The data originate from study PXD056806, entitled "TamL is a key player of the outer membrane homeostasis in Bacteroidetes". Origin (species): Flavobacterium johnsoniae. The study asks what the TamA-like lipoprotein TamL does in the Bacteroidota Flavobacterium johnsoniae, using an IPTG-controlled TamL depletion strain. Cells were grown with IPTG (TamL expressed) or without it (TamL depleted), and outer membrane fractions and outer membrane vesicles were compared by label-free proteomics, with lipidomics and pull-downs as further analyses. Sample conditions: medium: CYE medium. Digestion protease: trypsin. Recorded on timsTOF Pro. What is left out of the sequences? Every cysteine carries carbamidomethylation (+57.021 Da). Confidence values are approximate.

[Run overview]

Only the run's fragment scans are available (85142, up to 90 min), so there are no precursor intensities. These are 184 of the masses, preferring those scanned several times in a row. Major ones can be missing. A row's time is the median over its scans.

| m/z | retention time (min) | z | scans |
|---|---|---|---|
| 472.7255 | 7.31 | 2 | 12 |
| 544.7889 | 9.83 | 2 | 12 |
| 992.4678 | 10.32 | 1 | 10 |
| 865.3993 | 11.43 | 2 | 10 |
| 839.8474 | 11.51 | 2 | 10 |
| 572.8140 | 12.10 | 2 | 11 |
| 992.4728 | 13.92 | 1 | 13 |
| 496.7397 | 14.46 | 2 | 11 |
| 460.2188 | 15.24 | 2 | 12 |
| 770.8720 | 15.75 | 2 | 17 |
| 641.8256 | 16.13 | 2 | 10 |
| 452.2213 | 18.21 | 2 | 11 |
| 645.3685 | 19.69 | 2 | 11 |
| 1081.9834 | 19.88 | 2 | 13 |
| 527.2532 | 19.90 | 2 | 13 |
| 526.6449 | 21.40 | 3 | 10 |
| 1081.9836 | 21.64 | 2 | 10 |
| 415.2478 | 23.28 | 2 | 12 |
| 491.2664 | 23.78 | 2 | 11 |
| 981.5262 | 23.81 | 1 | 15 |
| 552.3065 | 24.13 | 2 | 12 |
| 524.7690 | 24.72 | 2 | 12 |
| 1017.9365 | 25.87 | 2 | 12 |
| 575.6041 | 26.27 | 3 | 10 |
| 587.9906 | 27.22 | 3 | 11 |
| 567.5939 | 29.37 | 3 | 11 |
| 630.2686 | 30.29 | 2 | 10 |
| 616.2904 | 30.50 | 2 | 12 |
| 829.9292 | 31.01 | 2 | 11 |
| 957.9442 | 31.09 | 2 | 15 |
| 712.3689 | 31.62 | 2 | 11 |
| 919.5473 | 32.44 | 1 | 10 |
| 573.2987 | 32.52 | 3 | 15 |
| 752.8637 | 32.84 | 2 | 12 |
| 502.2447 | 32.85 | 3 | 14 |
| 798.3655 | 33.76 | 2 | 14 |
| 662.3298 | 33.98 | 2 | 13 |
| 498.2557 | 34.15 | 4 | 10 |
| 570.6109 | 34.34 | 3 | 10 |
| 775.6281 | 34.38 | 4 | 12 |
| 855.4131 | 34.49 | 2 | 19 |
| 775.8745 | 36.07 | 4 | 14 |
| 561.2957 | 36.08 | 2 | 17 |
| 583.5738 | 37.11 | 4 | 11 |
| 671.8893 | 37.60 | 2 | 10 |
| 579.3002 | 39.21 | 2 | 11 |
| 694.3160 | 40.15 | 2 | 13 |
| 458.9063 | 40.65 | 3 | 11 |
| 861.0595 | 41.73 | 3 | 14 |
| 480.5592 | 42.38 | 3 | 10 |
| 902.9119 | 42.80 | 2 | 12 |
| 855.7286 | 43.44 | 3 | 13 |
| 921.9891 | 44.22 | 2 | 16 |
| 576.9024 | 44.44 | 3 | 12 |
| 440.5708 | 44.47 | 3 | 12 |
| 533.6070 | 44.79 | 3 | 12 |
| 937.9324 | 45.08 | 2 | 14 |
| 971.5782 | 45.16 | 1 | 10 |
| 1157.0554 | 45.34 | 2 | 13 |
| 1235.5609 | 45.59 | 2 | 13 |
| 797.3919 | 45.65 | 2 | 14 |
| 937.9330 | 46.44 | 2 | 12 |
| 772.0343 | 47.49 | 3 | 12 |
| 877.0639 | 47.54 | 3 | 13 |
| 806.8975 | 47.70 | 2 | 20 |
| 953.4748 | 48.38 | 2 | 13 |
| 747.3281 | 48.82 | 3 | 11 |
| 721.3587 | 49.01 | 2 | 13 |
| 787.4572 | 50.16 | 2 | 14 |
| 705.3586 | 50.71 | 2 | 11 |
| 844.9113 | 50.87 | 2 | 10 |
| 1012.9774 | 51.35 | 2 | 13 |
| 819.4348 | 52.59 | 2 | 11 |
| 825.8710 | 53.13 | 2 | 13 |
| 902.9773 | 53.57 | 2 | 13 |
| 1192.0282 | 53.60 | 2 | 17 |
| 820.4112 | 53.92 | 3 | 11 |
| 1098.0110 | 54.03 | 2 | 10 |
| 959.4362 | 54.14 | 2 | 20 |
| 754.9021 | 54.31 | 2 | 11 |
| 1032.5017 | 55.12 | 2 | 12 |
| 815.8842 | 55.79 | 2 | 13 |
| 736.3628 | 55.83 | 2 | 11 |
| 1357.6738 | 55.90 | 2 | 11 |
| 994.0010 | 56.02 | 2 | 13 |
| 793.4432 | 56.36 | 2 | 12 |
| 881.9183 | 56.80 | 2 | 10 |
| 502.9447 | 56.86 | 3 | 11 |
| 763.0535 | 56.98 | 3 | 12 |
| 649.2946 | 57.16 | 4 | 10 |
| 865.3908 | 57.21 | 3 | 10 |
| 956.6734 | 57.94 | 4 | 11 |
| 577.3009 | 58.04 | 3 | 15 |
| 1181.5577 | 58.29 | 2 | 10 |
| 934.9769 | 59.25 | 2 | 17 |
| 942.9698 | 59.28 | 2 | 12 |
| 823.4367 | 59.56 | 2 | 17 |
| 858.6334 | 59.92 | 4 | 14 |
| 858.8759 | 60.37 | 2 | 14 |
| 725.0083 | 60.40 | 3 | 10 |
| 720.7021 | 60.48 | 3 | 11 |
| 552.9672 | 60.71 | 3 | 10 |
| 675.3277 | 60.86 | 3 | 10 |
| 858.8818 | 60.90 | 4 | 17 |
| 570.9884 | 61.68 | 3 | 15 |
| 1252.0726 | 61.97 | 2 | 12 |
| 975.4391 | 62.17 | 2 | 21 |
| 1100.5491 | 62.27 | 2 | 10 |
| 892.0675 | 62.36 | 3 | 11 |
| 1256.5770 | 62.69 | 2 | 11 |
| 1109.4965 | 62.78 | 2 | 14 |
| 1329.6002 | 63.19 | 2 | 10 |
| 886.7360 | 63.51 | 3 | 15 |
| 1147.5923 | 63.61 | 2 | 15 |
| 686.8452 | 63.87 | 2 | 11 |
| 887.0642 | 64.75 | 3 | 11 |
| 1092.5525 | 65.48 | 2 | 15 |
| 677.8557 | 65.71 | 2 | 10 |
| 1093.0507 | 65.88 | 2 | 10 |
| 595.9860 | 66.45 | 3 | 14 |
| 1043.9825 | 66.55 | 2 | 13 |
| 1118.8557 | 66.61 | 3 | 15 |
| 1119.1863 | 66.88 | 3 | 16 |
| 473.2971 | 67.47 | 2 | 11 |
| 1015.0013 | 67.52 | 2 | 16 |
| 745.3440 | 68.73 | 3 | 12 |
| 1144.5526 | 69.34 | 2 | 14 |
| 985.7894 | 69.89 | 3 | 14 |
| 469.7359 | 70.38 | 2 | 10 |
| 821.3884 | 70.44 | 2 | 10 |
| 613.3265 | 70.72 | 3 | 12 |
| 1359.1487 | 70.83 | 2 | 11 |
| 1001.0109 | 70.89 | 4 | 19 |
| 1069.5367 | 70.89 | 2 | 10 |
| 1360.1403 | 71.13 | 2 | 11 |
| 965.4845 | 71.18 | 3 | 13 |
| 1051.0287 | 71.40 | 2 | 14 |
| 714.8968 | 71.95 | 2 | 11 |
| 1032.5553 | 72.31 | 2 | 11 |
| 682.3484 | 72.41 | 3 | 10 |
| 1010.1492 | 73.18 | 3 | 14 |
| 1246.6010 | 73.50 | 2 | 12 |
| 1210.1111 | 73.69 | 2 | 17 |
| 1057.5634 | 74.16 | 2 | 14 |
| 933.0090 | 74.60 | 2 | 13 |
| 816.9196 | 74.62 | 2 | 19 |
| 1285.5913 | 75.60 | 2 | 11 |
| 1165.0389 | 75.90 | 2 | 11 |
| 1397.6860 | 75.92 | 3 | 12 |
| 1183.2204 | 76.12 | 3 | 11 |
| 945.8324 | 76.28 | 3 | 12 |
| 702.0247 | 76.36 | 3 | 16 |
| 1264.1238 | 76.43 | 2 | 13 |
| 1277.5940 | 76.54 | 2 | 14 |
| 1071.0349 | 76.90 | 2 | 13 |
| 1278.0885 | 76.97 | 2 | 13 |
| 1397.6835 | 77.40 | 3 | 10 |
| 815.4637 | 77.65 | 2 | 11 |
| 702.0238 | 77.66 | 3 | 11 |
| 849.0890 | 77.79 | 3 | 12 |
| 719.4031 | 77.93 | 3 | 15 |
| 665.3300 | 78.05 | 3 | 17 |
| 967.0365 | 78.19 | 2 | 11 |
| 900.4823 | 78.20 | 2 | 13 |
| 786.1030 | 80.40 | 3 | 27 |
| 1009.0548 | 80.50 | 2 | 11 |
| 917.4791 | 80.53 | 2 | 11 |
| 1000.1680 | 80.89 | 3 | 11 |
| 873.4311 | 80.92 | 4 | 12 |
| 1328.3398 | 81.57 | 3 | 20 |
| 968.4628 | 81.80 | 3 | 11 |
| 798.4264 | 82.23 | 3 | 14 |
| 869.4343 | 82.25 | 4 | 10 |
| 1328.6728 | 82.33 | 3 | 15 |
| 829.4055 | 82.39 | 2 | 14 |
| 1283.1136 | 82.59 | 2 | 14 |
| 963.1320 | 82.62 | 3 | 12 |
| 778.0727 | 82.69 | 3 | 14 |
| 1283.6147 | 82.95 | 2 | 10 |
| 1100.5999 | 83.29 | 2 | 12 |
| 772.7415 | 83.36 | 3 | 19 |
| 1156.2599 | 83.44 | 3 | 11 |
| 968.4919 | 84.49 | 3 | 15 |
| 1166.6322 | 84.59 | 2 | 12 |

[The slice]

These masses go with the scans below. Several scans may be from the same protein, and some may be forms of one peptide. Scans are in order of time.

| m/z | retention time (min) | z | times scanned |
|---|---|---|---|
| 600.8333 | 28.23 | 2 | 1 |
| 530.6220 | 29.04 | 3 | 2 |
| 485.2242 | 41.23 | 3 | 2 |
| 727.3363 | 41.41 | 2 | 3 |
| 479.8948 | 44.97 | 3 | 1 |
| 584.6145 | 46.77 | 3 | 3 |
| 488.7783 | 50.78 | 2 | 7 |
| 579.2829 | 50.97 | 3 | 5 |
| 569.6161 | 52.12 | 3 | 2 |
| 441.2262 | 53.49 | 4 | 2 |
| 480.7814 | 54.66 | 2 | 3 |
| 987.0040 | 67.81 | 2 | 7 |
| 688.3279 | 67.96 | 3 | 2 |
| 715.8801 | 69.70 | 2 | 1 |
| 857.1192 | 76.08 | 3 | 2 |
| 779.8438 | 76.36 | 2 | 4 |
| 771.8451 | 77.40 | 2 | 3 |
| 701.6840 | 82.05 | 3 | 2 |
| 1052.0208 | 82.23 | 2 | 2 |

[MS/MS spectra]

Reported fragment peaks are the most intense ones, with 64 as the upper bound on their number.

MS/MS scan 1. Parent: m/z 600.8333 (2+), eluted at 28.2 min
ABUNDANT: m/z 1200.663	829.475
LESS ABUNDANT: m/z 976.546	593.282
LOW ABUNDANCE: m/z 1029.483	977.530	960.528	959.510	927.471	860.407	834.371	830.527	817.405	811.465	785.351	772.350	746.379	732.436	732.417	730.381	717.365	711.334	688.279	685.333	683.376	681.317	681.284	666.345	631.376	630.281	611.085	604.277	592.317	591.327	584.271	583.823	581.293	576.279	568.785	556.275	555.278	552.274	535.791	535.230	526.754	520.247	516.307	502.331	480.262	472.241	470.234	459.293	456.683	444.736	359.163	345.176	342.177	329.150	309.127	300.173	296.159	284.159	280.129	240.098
Best hit: (-17.03)-QIFPTEQVKK (prob. 0.99)
Source protein: Cyclohex-1-ene-1-carbonyl-CoA dehydrogenase (SAMN05444388_103441, A0A1M5LF86)
Interpreted peaks: 502.331 -> y4, 631.376 -> y5, 732.417 -> y6, 829.475 -> y7, 976.546 -> y8, 811.465 -> y7-H2O, 959.510 -> y8-NH3, 480.262 -> y8-NH3²⁺, 552.274 -> b5-H2O, 681.317 -> b6-H2O, 592.317 -> p-NH3²⁺, 1200.663 -> p, 555.278 -> PTEQV internal

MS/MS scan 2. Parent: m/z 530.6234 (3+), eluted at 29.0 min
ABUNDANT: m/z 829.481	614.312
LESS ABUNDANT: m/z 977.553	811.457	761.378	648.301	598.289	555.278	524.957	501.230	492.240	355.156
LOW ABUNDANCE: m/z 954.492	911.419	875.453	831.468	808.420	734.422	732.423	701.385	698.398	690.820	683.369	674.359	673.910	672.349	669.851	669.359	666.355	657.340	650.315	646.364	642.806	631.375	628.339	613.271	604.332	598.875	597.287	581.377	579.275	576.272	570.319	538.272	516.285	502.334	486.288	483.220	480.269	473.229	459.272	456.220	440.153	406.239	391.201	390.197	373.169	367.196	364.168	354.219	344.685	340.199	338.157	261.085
Relative to scan 1, this peptide measures about 389.20 Da heavier. Recurring here: that scan's y4, y5, y6 and y7.
Best hit: DEKQIFPTEQVKK (prob. 0.99)
Source protein: Cyclohex-1-ene-1-carbonyl-CoA dehydrogenase (SAMN05444388_103441, A0A1M5LF86)
Interpreted peaks: 502.334 -> y4, 631.375 -> y5, 732.423 -> y6, 829.481 -> y7, 373.169 -> b3, 501.230 -> b4, 614.312 -> b5, 761.378 -> b6, 811.457 -> y7-H2O, 406.239 -> y7-H2O²⁺, 480.269 -> y8-NH3²⁺, 355.156 -> b3-H2O, 483.220 -> b4-H2O, 597.287 -> b5-NH3, 555.278 -> PTEQV internal, 683.369 -> PTEQVK internal

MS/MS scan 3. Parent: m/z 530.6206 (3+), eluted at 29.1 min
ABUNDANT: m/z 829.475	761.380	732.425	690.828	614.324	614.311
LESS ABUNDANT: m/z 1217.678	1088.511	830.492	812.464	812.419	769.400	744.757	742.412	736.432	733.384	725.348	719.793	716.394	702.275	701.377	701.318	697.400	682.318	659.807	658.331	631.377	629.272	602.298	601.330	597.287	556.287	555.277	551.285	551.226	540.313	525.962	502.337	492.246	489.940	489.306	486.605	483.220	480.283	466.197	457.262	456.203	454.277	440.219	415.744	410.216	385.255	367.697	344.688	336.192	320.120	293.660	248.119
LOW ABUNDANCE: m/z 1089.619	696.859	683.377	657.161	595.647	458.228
The same precursor as scan 2 and at about the same time. Shared peaks include that scan's b5, b6, y4, y5, y6 and y7.
Best hit: DEKQIFPTEQVKK (prob. 0.99)
Source protein: Cyclohex-1-ene-1-carbonyl-CoA dehydrogenase (SAMN05444388_103441, A0A1M5LF86)
Interpreted peaks: 502.337 -> y4, 631.377 -> y5, 732.425 -> y6, 829.475 -> y7, 1089.619 -> y9, 1217.678 -> y10, 614.311 -> b5, 761.380 -> b6, 1088.511 -> b9, 658.331 -> b11²⁺, 812.464 -> y7-NH3, 483.220 -> b4-H2O, 597.287 -> b5-NH3, 733.384 -> a6, 555.277 -> PTEQV internal

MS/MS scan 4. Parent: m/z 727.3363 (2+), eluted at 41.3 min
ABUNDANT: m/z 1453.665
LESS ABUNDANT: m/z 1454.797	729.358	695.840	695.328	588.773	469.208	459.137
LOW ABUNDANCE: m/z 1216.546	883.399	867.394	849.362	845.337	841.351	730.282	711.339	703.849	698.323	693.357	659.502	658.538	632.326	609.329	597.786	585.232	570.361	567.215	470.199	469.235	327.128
Best hit: GSDTHSLM(+15.99)FTDVK (prob. 0.90)
Source protein: Cyclohex-1-ene-1-carbonyl-CoA dehydrogenase (SAMN05444388_103441, A0A1M5LF86)
Interpreted peaks: 609.329 -> y5, 597.786 -> y10²⁺, 585.232 -> b6, 698.323 -> b7, 845.337 -> b8, 567.215 -> b6-H2O, 1453.665 -> p

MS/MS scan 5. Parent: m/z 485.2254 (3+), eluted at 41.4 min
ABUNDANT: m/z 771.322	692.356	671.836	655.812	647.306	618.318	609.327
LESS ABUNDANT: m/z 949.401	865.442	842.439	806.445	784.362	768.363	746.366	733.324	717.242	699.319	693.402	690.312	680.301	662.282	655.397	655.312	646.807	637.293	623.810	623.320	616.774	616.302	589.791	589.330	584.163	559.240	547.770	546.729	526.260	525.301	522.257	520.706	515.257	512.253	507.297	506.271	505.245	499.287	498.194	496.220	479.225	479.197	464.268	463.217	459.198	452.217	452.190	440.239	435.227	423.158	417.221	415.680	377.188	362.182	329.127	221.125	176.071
Best hit: GSDTHSLM(+15.99)FTDVK (prob. 0.90)
Source protein: Cyclohex-1-ene-1-carbonyl-CoA dehydrogenase (SAMN05444388_103441, A0A1M5LF86)
Interpreted peaks: 609.327 -> y5, 435.227 -> y7²⁺, 655.312 -> y11²⁺, 498.194 -> b5, 692.356 -> y6-CH4SO, 646.807 -> y11-NH3²⁺, 690.312 -> y12-NH3²⁺, 680.301 -> b7-H2O, 479.225 -> p-H2O³⁺

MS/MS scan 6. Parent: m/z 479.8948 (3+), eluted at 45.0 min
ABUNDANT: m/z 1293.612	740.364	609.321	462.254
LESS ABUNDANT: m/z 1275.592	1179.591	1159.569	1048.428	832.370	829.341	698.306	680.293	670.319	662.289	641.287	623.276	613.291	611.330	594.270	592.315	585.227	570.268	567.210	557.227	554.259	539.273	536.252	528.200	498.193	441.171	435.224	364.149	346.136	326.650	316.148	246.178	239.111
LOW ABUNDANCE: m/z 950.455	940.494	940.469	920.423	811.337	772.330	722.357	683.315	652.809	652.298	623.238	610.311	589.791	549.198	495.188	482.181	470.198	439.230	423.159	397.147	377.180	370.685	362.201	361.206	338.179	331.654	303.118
Against scan 4, this peptide measures about 16.00 Da lighter. Recurring here: scan 4's b6, b7 and y5. Shifted by that mass, divided by the ion's charge: scan 4's b8 to 829.341, y10²⁺ to 589.791.
Best hit: GSDTHSLMFTDVK (prob. 0.99)
Source protein: Cyclohex-1-ene-1-carbonyl-CoA dehydrogenase (SAMN05444388_103441, A0A1M5LF86)
Interpreted peaks: 246.178 -> y2, 361.206 -> y3, 462.254 -> y4, 609.321 -> y5, 740.364 -> y6, 370.685 -> y6²⁺, 940.469 -> y8, 539.273 -> y9²⁺, 589.791 -> y10²⁺, 1293.612 -> y11, 498.193 -> b5, 585.227 -> b6, 698.306 -> b7, 829.341 -> b8, 722.357 -> y6-H2O, 1275.592 -> y11-H2O, 567.210 -> b6-H2O, 680.293 -> b7-H2O, 811.337 -> b8-H2O, 470.198 -> a5, 557.227 -> a6, 239.111 -> TH internal, 316.148 -> TDV internal, 338.179 -> HSL internal, 346.136 -> FTD-H2O internal, 364.149 -> FTD internal, 439.230 -> THSL internal, 441.171 -> SDTH internal, 495.188 -> MFTD internal

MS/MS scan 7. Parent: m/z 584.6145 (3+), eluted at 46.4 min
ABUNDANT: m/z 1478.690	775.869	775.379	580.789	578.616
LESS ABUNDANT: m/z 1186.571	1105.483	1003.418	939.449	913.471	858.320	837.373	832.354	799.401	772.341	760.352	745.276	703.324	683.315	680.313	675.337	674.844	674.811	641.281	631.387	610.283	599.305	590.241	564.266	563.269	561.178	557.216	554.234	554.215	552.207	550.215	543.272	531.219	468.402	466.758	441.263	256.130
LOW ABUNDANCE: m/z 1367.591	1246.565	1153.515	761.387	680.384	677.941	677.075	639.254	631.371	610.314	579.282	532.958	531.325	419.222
Best hit: TTAIDM(+15.99)GDHYLVNGTK (prob. 0.90)
Source protein: Cyclohex-1-ene-1-carbonyl-CoA dehydrogenase (SAMN05444388_103441, A0A1M5LF86)
Interpreted peaks: 419.222 -> y4, 631.371 -> y6, 683.315 -> y12²⁺, 1478.690 -> y13, 775.379 -> y14²⁺, 543.272 -> y10-H2O²⁺, 256.130 -> b3-H2O, 578.616 -> p-H2O³⁺

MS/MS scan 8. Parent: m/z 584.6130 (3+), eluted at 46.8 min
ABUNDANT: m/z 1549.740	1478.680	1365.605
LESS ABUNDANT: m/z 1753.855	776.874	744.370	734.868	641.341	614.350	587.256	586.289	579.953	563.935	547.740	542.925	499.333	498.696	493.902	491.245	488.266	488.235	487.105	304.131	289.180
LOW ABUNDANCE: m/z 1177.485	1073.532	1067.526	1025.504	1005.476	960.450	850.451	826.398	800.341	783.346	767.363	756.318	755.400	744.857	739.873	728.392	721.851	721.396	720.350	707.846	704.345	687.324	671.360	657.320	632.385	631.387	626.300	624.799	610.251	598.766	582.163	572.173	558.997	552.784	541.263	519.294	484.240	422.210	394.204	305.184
Best hit: TTAIDM(+15.99)GDHYLVNGTK (prob. 0.90)
Source protein: Cyclohex-1-ene-1-carbonyl-CoA dehydrogenase (SAMN05444388_103441, A0A1M5LF86)
Interpreted peaks: 305.184 -> y3, 631.387 -> y6, 1365.605 -> y12, 1478.680 -> y13, 1549.740 -> y14, 614.350 -> y6-NH3, 484.240 -> b5-H2O

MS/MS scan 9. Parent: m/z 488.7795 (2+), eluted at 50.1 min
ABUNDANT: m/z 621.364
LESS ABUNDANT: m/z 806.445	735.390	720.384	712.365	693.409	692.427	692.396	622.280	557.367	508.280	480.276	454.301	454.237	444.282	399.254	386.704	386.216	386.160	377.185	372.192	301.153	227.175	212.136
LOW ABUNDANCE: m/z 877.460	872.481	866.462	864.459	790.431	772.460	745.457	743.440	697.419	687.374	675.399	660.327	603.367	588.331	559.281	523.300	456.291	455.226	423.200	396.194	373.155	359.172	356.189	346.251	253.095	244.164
Best hit: GINALIM(+15.99)TK (prob. 0.99)
Source protein: Cyclohex-1-ene-1-carbonyl-CoA dehydrogenase (SAMN05444388_103441, A0A1M5LF86)
Interpreted peaks: 508.280 -> y4, 621.364 -> y5, 692.396 -> y6, 806.445 -> y7, 356.189 -> b4, 377.185 -> y3-H2O, 444.282 -> y4-CH4SO, 557.367 -> y5-CH4SO, 712.365 -> b7-NH3

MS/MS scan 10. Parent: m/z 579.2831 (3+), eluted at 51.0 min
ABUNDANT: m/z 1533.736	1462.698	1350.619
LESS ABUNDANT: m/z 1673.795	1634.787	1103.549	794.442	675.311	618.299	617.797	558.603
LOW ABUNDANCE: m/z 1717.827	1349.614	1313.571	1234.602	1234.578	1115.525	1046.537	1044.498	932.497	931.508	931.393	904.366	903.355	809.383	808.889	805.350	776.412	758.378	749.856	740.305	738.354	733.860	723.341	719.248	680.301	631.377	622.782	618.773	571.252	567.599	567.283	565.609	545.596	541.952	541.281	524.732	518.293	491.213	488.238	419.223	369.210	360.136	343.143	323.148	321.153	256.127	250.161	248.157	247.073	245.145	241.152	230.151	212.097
Relative to scan 8, the neutral mass is about 15.99 Da lighter. Shared peaks include scan 8's y6. Shifted by that mass: that scan's y12 to 1349.614, y13 to 1462.698, y14 to 1533.736.
Best hit: TTAIDMGDHYLVNGTK (prob. 0.99)
Source protein: Cyclohex-1-ene-1-carbonyl-CoA dehydrogenase (SAMN05444388_103441, A0A1M5LF86)
Interpreted peaks: 248.157 -> y2, 419.223 -> y4, 518.293 -> y5, 631.377 -> y6, 794.442 -> y7, 931.508 -> y8, 1046.537 -> y9, 1103.549 -> y10, 1234.578 -> y11, 617.797 -> y11²⁺, 1349.614 -> y12, 675.311 -> y12²⁺, 1462.698 -> y13, 488.238 -> y13³⁺, 1533.736 -> y14, 1634.787 -> y15, 545.596 -> y15³⁺, 230.151 -> y2-H2O, 723.341 -> y13-NH3²⁺, 808.889 -> y15-H2O²⁺, 809.383 -> y15-NH3²⁺, 256.127 -> b3-H2O, 369.210 -> b4-H2O, 247.073 -> DM internal, 618.299 -> y11²⁺ M+1

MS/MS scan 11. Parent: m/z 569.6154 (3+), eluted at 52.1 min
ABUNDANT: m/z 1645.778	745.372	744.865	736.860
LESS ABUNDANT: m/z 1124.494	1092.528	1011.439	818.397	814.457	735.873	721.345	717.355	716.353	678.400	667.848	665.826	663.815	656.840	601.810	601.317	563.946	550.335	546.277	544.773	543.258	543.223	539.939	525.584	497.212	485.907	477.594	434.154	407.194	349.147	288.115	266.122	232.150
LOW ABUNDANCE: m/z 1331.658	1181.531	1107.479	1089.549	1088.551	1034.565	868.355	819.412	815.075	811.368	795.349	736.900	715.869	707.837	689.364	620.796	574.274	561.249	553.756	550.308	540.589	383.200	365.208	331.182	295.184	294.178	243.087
Best hit: AFGTEICNHQAIAFK (prob. 0.99)
Source protein: Cyclohex-1-ene-1-carbonyl-CoA dehydrogenase (SAMN05444388_103441, A0A1M5LF86)
Interpreted peaks: 294.178 -> y2, 814.457 -> y7, 1088.551 -> y9, 544.773 -> y9²⁺, 601.317 -> y10²⁺, 665.826 -> y11²⁺, 716.353 -> y12²⁺, 744.865 -> y13²⁺, 818.397 -> y14²⁺, 656.840 -> y11-H2O²⁺, 707.837 -> y12-NH3²⁺, 735.873 -> y13-H2O²⁺, 563.946 -> p-NH3³⁺, 745.372 -> y13²⁺ M+1, 1089.549 -> y9 M+1

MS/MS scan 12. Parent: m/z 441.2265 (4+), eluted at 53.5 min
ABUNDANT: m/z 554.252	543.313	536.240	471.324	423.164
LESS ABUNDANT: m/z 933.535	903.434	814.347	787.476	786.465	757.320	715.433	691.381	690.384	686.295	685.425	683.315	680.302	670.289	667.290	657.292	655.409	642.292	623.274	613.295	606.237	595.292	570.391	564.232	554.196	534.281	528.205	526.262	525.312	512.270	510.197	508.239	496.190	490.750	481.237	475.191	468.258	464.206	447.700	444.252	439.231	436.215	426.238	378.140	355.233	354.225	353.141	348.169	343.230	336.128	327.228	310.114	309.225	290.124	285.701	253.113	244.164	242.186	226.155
Compared with scan 6, this peptide measures about 324.21 Da heavier. Moved by the same mass: that scan's y2 to 570.391 (y5 here), y3 to 685.425 (y6 here), y4 to 786.465 (y7 here), y5 to 933.535 (y8 here).
Best hit: GSDTHSLMFTDVKVPK (prob. 0.90)
Source protein: Cyclohex-1-ene-1-carbonyl-CoA dehydrogenase (SAMN05444388_103441, A0A1M5LF86)
Interpreted peaks: 244.164 -> y2, 343.230 -> y3, 471.324 -> y4, 570.391 -> y5, 285.701 -> y5²⁺, 685.425 -> y6, 786.465 -> y7, 933.535 -> y8, 226.155 -> y2-H2O, 680.302 -> b7-H2O

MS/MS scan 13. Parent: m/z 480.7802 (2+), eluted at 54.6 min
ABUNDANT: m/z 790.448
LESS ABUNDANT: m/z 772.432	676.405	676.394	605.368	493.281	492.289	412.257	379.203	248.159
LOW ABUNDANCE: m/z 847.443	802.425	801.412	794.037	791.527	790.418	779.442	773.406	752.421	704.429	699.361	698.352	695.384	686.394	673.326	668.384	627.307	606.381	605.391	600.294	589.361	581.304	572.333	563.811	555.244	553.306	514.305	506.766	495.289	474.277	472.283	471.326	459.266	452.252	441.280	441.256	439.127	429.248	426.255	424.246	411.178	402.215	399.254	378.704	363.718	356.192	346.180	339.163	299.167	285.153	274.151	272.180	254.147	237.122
Compared with scan 9, the neutral mass is about 16.00 Da lighter. The peaks in common include that scan's b4. Moved by the same mass: that scan's y4 to 492.289, y5 to 605.368, y6 to 676.405, y7 to 790.448.
Best hit: GINALIMTK (prob. 0.99)
Source protein: Cyclohex-1-ene-1-carbonyl-CoA dehydrogenase (SAMN05444388_103441, A0A1M5LF86)
Interpreted peaks: 248.159 -> y2, 379.203 -> y3, 492.289 -> y4, 605.368 -> y5, 676.405 -> y6, 790.448 -> y7, 285.153 -> b3, 356.192 -> b4, 474.277 -> y4-H2O, 772.432 -> y7-H2O, 339.163 -> b4-NH3, 452.252 -> b5-NH3, 695.384 -> b7-H2O, 346.180 -> IMT internal, 412.257 -> INAL internal, 459.266 -> LIMT internal

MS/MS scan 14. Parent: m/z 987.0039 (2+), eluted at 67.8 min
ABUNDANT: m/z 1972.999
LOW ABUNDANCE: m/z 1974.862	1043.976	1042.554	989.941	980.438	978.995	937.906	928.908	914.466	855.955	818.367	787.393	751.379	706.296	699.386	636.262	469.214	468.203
Best hit: DFAQNELLPGVIERDEK (prob. 0.90)
Source protein: Cyclohex-1-ene-1-carbonyl-CoA dehydrogenase (SAMN05444388_103441, A0A1M5LF86)
Interpreted peaks: 1042.554 -> y9, 699.386 -> y12²⁺, 855.955 -> y15²⁺, 818.367 -> b7, 1972.999 -> p

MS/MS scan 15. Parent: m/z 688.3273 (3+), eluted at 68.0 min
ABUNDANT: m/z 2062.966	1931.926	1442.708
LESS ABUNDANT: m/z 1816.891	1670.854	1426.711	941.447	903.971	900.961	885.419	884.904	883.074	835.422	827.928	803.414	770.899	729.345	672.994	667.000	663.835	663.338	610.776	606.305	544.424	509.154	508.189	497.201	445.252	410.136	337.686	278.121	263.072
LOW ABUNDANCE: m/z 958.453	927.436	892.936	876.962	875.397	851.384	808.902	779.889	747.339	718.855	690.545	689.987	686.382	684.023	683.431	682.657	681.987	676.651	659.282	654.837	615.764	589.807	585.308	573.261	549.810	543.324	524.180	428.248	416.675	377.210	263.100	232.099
Best hit: M(+15.99)DFNLTEEHLMIQQAAR (prob. 0.98)
Source protein: Cyclohex-1-ene-1-carbonyl-CoA dehydrogenase (SAMN05444388_103441, A0A1M5LF86)
Interpreted peaks: 445.252 -> y4, 686.382 -> y6, 663.338 -> y11²⁺, 1426.711 -> y12, 900.961 -> y15²⁺, 958.453 -> y16²⁺, 263.072 -> b2, 410.136 -> b3, 524.180 -> b4, 589.807 -> y10-H2O²⁺, 682.657 -> p-NH3³⁺, 2062.966 -> p

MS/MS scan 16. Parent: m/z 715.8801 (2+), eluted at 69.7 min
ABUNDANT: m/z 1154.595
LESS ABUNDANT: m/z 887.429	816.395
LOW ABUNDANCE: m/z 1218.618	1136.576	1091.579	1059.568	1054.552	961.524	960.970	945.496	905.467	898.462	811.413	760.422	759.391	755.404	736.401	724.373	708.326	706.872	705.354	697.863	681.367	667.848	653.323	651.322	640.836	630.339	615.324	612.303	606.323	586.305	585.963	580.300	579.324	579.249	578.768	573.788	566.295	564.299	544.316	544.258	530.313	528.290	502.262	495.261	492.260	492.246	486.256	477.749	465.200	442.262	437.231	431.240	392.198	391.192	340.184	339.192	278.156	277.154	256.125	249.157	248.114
Best hit: YLPGLASGQIHGAF (prob. 0.30)
Source protein: Cyclohex-1-ene-1-carbonyl-CoA dehydrogenase (SAMN05444388_103441, A0A1M5LF86), if the peptide is right
Interpreted peaks: 816.395 -> y8, 887.429 -> y9, 1154.595 -> y12, 277.154 -> b2, 544.316 -> b5, 759.391 -> b8, 492.246 -> y10-NH3²⁺, 1136.576 -> y12-H2O, 249.157 -> a2, 706.872 -> p-H2O²⁺

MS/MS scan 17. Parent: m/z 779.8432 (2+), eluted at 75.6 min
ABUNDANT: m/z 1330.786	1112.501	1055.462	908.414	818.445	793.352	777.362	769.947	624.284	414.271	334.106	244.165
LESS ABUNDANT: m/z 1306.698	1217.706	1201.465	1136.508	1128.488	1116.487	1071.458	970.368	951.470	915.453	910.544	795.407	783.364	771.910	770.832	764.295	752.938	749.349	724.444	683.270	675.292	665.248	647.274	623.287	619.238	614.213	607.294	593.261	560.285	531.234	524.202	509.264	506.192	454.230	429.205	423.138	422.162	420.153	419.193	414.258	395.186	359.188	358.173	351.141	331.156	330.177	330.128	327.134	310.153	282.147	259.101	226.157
Best hit: M(+15.99)GELGFMGMMVDPK (prob. 0.99)
Source protein: Cyclohex-1-ene-1-carbonyl-CoA dehydrogenase (SAMN05444388_103441, A0A1M5LF86)
Interpreted peaks: 244.165 -> y2, 359.188 -> y3, 777.362 -> y7, 908.414 -> y8, 1055.462 -> y9, 1112.501 -> y10, 334.106 -> b3, 970.368 -> b9, 764.295 -> b7-H2O, 770.832 -> p-H2O²⁺

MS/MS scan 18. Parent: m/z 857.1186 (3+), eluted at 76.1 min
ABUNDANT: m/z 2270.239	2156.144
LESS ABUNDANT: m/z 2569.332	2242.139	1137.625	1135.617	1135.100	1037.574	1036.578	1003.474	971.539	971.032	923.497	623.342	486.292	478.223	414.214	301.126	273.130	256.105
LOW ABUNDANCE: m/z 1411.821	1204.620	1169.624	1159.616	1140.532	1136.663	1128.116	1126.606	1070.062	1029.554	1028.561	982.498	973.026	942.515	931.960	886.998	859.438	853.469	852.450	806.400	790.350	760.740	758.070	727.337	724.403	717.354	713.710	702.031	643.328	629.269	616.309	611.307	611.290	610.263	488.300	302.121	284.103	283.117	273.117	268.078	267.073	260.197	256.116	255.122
Best hit: NWITNGNTASVYLVIAQTHPELK (prob. 0.99)
Source protein: Cyclohex-1-ene-1-carbonyl-CoA dehydrogenase (SAMN05444388_103441, A0A1M5LF86)
Interpreted peaks: 260.197 -> y2, 486.292 -> y4, 623.342 -> y5, 724.403 -> y6, 852.450 -> y7, 923.497 -> y8, 1036.578 -> y9, 1411.821 -> y12, 942.515 -> y17²⁺, 971.032 -> y18²⁺, 2156.144 -> y20, 1135.100 -> y21²⁺, 301.126 -> b2, 414.214 -> b3, 1070.062 -> y20-NH3²⁺, 1126.606 -> y21-NH3²⁺, 283.117 -> b2-H2O, 284.103 -> b2-NH3, 611.290 -> b5-H2O, 1140.532 -> b11-H2O, 273.130 -> a2, 2569.332 -> p, 971.539 -> y18²⁺ M+1, 1037.574 -> y9 M+1

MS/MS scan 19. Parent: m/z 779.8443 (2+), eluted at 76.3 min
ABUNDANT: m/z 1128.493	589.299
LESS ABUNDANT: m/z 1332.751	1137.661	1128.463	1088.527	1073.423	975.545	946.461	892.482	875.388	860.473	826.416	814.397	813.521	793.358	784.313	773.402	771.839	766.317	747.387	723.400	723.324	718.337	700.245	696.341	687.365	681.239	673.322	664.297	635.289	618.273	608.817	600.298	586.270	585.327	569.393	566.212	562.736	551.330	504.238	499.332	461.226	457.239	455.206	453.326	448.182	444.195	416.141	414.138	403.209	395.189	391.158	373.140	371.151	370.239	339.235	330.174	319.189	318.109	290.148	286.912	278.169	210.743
Best hit: MGELGFMGM(+15.99)MVDPK (prob. 0.70); or MGELGFMGMM(+15.99)VDPK (prob. 0.20)
Source protein: Cyclohex-1-ene-1-carbonyl-CoA dehydrogenase (SAMN05444388_103441, A0A1M5LF86)
Interpreted peaks for the first candidate: 589.299 -> y5, 793.358 -> y7, 1128.493 -> y10, 318.109 -> b3, 635.289 -> b6, 766.317 -> b7, 718.337 -> y6-H2O

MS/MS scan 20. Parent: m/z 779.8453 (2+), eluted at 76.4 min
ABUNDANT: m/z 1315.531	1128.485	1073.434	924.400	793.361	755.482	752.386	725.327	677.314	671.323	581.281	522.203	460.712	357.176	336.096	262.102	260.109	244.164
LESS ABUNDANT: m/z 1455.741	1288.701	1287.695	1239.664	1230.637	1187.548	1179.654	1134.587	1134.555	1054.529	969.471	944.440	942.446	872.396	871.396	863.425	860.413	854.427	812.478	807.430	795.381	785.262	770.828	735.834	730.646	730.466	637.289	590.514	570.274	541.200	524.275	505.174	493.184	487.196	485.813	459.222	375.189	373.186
Best hit: MGELGFMGMM(+15.99)VDPK (prob. 0.50); or MGELGFMGM(+15.99)MVDPK (prob. 0.35)
Source protein: Cyclohex-1-ene-1-carbonyl-CoA dehydrogenase (SAMN05444388_103441, A0A1M5LF86)
Interpreted peaks for the first candidate: 244.164 -> y2, 793.361 -> y7, 924.400 -> y8, 1128.485 -> y10, 1315.531 -> b12, 770.828 -> p-H2O²⁺

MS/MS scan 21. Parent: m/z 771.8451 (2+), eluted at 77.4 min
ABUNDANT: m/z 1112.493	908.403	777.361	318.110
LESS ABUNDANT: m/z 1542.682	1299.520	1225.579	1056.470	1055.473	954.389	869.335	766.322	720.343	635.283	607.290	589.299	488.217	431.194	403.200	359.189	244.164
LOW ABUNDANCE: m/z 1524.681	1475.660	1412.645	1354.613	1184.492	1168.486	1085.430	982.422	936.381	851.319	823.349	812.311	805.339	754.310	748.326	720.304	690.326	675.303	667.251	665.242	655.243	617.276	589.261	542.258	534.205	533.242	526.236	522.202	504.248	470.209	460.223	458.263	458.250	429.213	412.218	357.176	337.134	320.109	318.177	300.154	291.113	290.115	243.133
Compared with scan 17, this peptide measures about 16.00 Da lighter. Shared peaks include scan 17's y2, y3, y7, y8, y9 and y10. Moved by the same mass: that scan's b3 to 318.110, b9 to 954.389.
Best hit: MGELGFMGMMVDPK (prob. 0.99)
Source protein: Cyclohex-1-ene-1-carbonyl-CoA dehydrogenase (SAMN05444388_103441, A0A1M5LF86)
Interpreted peaks: 244.164 -> y2, 359.189 -> y3, 458.263 -> y4, 589.299 -> y5, 720.343 -> y6, 777.361 -> y7, 908.403 -> y8, 1055.473 -> y9, 1112.493 -> y10, 1225.579 -> y11, 1354.613 -> y12, 318.110 -> b3, 431.194 -> b4, 488.217 -> b5, 635.283 -> b6, 766.322 -> b7, 823.349 -> b8, 954.389 -> b9, 1085.430 -> b10, 1184.492 -> b11, 1299.520 -> b12, 470.209 -> b5-H2O, 617.276 -> b6-H2O, 748.326 -> b7-H2O, 805.339 -> b8-H2O, 936.381 -> b9-H2O, 290.115 -> a3, 403.200 -> a4, 460.223 -> a5, 607.290 -> a6, 1542.682 -> p, 243.133 -> EL internal, 300.154 -> GEL internal, 320.109 -> MGM internal, 357.176 -> GELG internal

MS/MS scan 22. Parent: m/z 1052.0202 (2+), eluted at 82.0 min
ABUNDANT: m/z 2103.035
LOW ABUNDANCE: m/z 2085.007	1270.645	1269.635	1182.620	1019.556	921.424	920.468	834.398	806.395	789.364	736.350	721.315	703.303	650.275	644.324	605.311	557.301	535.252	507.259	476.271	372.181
Best hit: YGGSGLDAISYVIAMEEISK (prob. 0.99)
Source protein: Cyclohex-1-ene-1-carbonyl-CoA dehydrogenase (SAMN05444388_103441, A0A1M5LF86)
Interpreted peaks: 476.271 -> y4, 605.311 -> y5, 736.350 -> y6, 920.468 -> y8, 1019.556 -> y9, 1182.620 -> y10, 1269.635 -> y11, 535.252 -> b6, 650.275 -> b7, 721.315 -> b8, 834.398 -> b9, 921.424 -> b10, 703.303 -> b8-H2O, 2103.035 -> p

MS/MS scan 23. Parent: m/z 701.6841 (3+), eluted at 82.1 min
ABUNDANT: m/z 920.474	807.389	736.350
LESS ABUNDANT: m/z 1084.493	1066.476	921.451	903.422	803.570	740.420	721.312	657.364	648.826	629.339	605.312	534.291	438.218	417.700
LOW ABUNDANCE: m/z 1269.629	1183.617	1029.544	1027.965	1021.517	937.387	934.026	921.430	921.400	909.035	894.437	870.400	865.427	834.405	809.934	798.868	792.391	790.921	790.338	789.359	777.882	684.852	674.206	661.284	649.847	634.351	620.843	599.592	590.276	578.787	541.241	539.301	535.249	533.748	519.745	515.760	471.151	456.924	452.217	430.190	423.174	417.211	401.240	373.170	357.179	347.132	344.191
Same neutral mass as scan 22, at another charge and at about the same time. Recurring here: scan 22's b6, b8, b9, b10, y5, y6, y8 and y11.
Best hit: YGGSGLDAISYVIAMEEISK (prob. 0.90)
Source protein: Cyclohex-1-ene-1-carbonyl-CoA dehydrogenase (SAMN05444388_103441, A0A1M5LF86)
Interpreted peaks: 605.312 -> y5, 736.350 -> y6, 807.389 -> y7, 920.474 -> y8, 1269.629 -> y11, 535.249 -> b6, 721.312 -> b8, 834.405 -> b9, 921.430 -> b10, 1084.493 -> b11, 347.132 -> b4-H2O, 903.422 -> b10-H2O, 1066.476 -> b11-H2O, 357.179 -> GLDA internal, 373.170 -> SGLD internal

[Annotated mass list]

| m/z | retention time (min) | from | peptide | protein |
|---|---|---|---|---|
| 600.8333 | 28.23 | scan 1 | (-17.03)-QIFPTEQVKK | Cyclohex-1-ene-1-carbonyl-CoA dehydrogenase (A0A1M5LF86) |
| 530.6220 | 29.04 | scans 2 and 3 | DEKQIFPTEQVKK | Cyclohex-1-ene-1-carbonyl-CoA dehydrogenase (A0A1M5LF86) |
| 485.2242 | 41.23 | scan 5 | GSDTHSLM(+15.99)FTDVK | Cyclohex-1-ene-1-carbonyl-CoA dehydrogenase (A0A1M5LF86) |
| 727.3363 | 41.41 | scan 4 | GSDTHSLM(+15.99)FTDVK | Cyclohex-1-ene-1-carbonyl-CoA dehydrogenase (A0A1M5LF86) |
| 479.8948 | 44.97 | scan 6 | GSDTHSLMFTDVK | Cyclohex-1-ene-1-carbonyl-CoA dehydrogenase (A0A1M5LF86) |
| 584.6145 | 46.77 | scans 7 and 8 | TTAIDM(+15.99)GDHYLVNGTK | Cyclohex-1-ene-1-carbonyl-CoA dehydrogenase (A0A1M5LF86) |
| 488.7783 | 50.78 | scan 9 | GINALIM(+15.99)TK | Cyclohex-1-ene-1-carbonyl-CoA dehydrogenase (A0A1M5LF86) |
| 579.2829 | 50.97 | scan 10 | TTAIDMGDHYLVNGTK | Cyclohex-1-ene-1-carbonyl-CoA dehydrogenase (A0A1M5LF86) |
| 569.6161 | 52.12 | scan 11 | AFGTEICNHQAIAFK | Cyclohex-1-ene-1-carbonyl-CoA dehydrogenase (A0A1M5LF86) |
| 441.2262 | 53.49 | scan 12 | GSDTHSLMFTDVKVPK | Cyclohex-1-ene-1-carbonyl-CoA dehydrogenase (A0A1M5LF86) |
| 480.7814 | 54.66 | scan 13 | GINALIMTK | Cyclohex-1-ene-1-carbonyl-CoA dehydrogenase (A0A1M5LF86) |
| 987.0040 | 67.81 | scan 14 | DFAQNELLPGVIERDEK | Cyclohex-1-ene-1-carbonyl-CoA dehydrogenase (A0A1M5LF86) |
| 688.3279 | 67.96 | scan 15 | M(+15.99)DFNLTEEHLMIQQAAR | Cyclohex-1-ene-1-carbonyl-CoA dehydrogenase (A0A1M5LF86) |
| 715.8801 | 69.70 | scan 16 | YLPGLASGQIHGAF (only a guess) | Cyclohex-1-ene-1-carbonyl-CoA dehydrogenase (A0A1M5LF86), if the peptide is right |
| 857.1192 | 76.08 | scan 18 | NWITNGNTASVYLVIAQTHPELK | Cyclohex-1-ene-1-carbonyl-CoA dehydrogenase (A0A1M5LF86) |
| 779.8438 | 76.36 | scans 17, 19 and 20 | M(+15.99)GELGFMGMMVDPK | Cyclohex-1-ene-1-carbonyl-CoA dehydrogenase (A0A1M5LF86) |
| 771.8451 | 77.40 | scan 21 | MGELGFMGMMVDPK | Cyclohex-1-ene-1-carbonyl-CoA dehydrogenase (A0A1M5LF86) |
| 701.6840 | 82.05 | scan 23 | YGGSGLDAISYVIAMEEISK | Cyclohex-1-ene-1-carbonyl-CoA dehydrogenase (A0A1M5LF86) |
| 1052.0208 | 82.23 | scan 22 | YGGSGLDAISYVIAMEEISK | Cyclohex-1-ene-1-carbonyl-CoA dehydrogenase (A0A1M5LF86) |

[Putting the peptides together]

- Scans 1, 2, 3, 4, 5, 6, 7, 8, 9, 10, 11, 12, 13, 14, 15, 17, 18, 19, 20, 21, 22 and 23: 12 peptides of Cyclohex-1-ene-1-carbonyl-CoA dehydrogenase (SAMN05444388_103441, A0A1M5LF86). These scans cover residues 1-78, 139-177, 180-188, 206-221 and 270-284 of its 380 residues. Scan 16 may belong here too.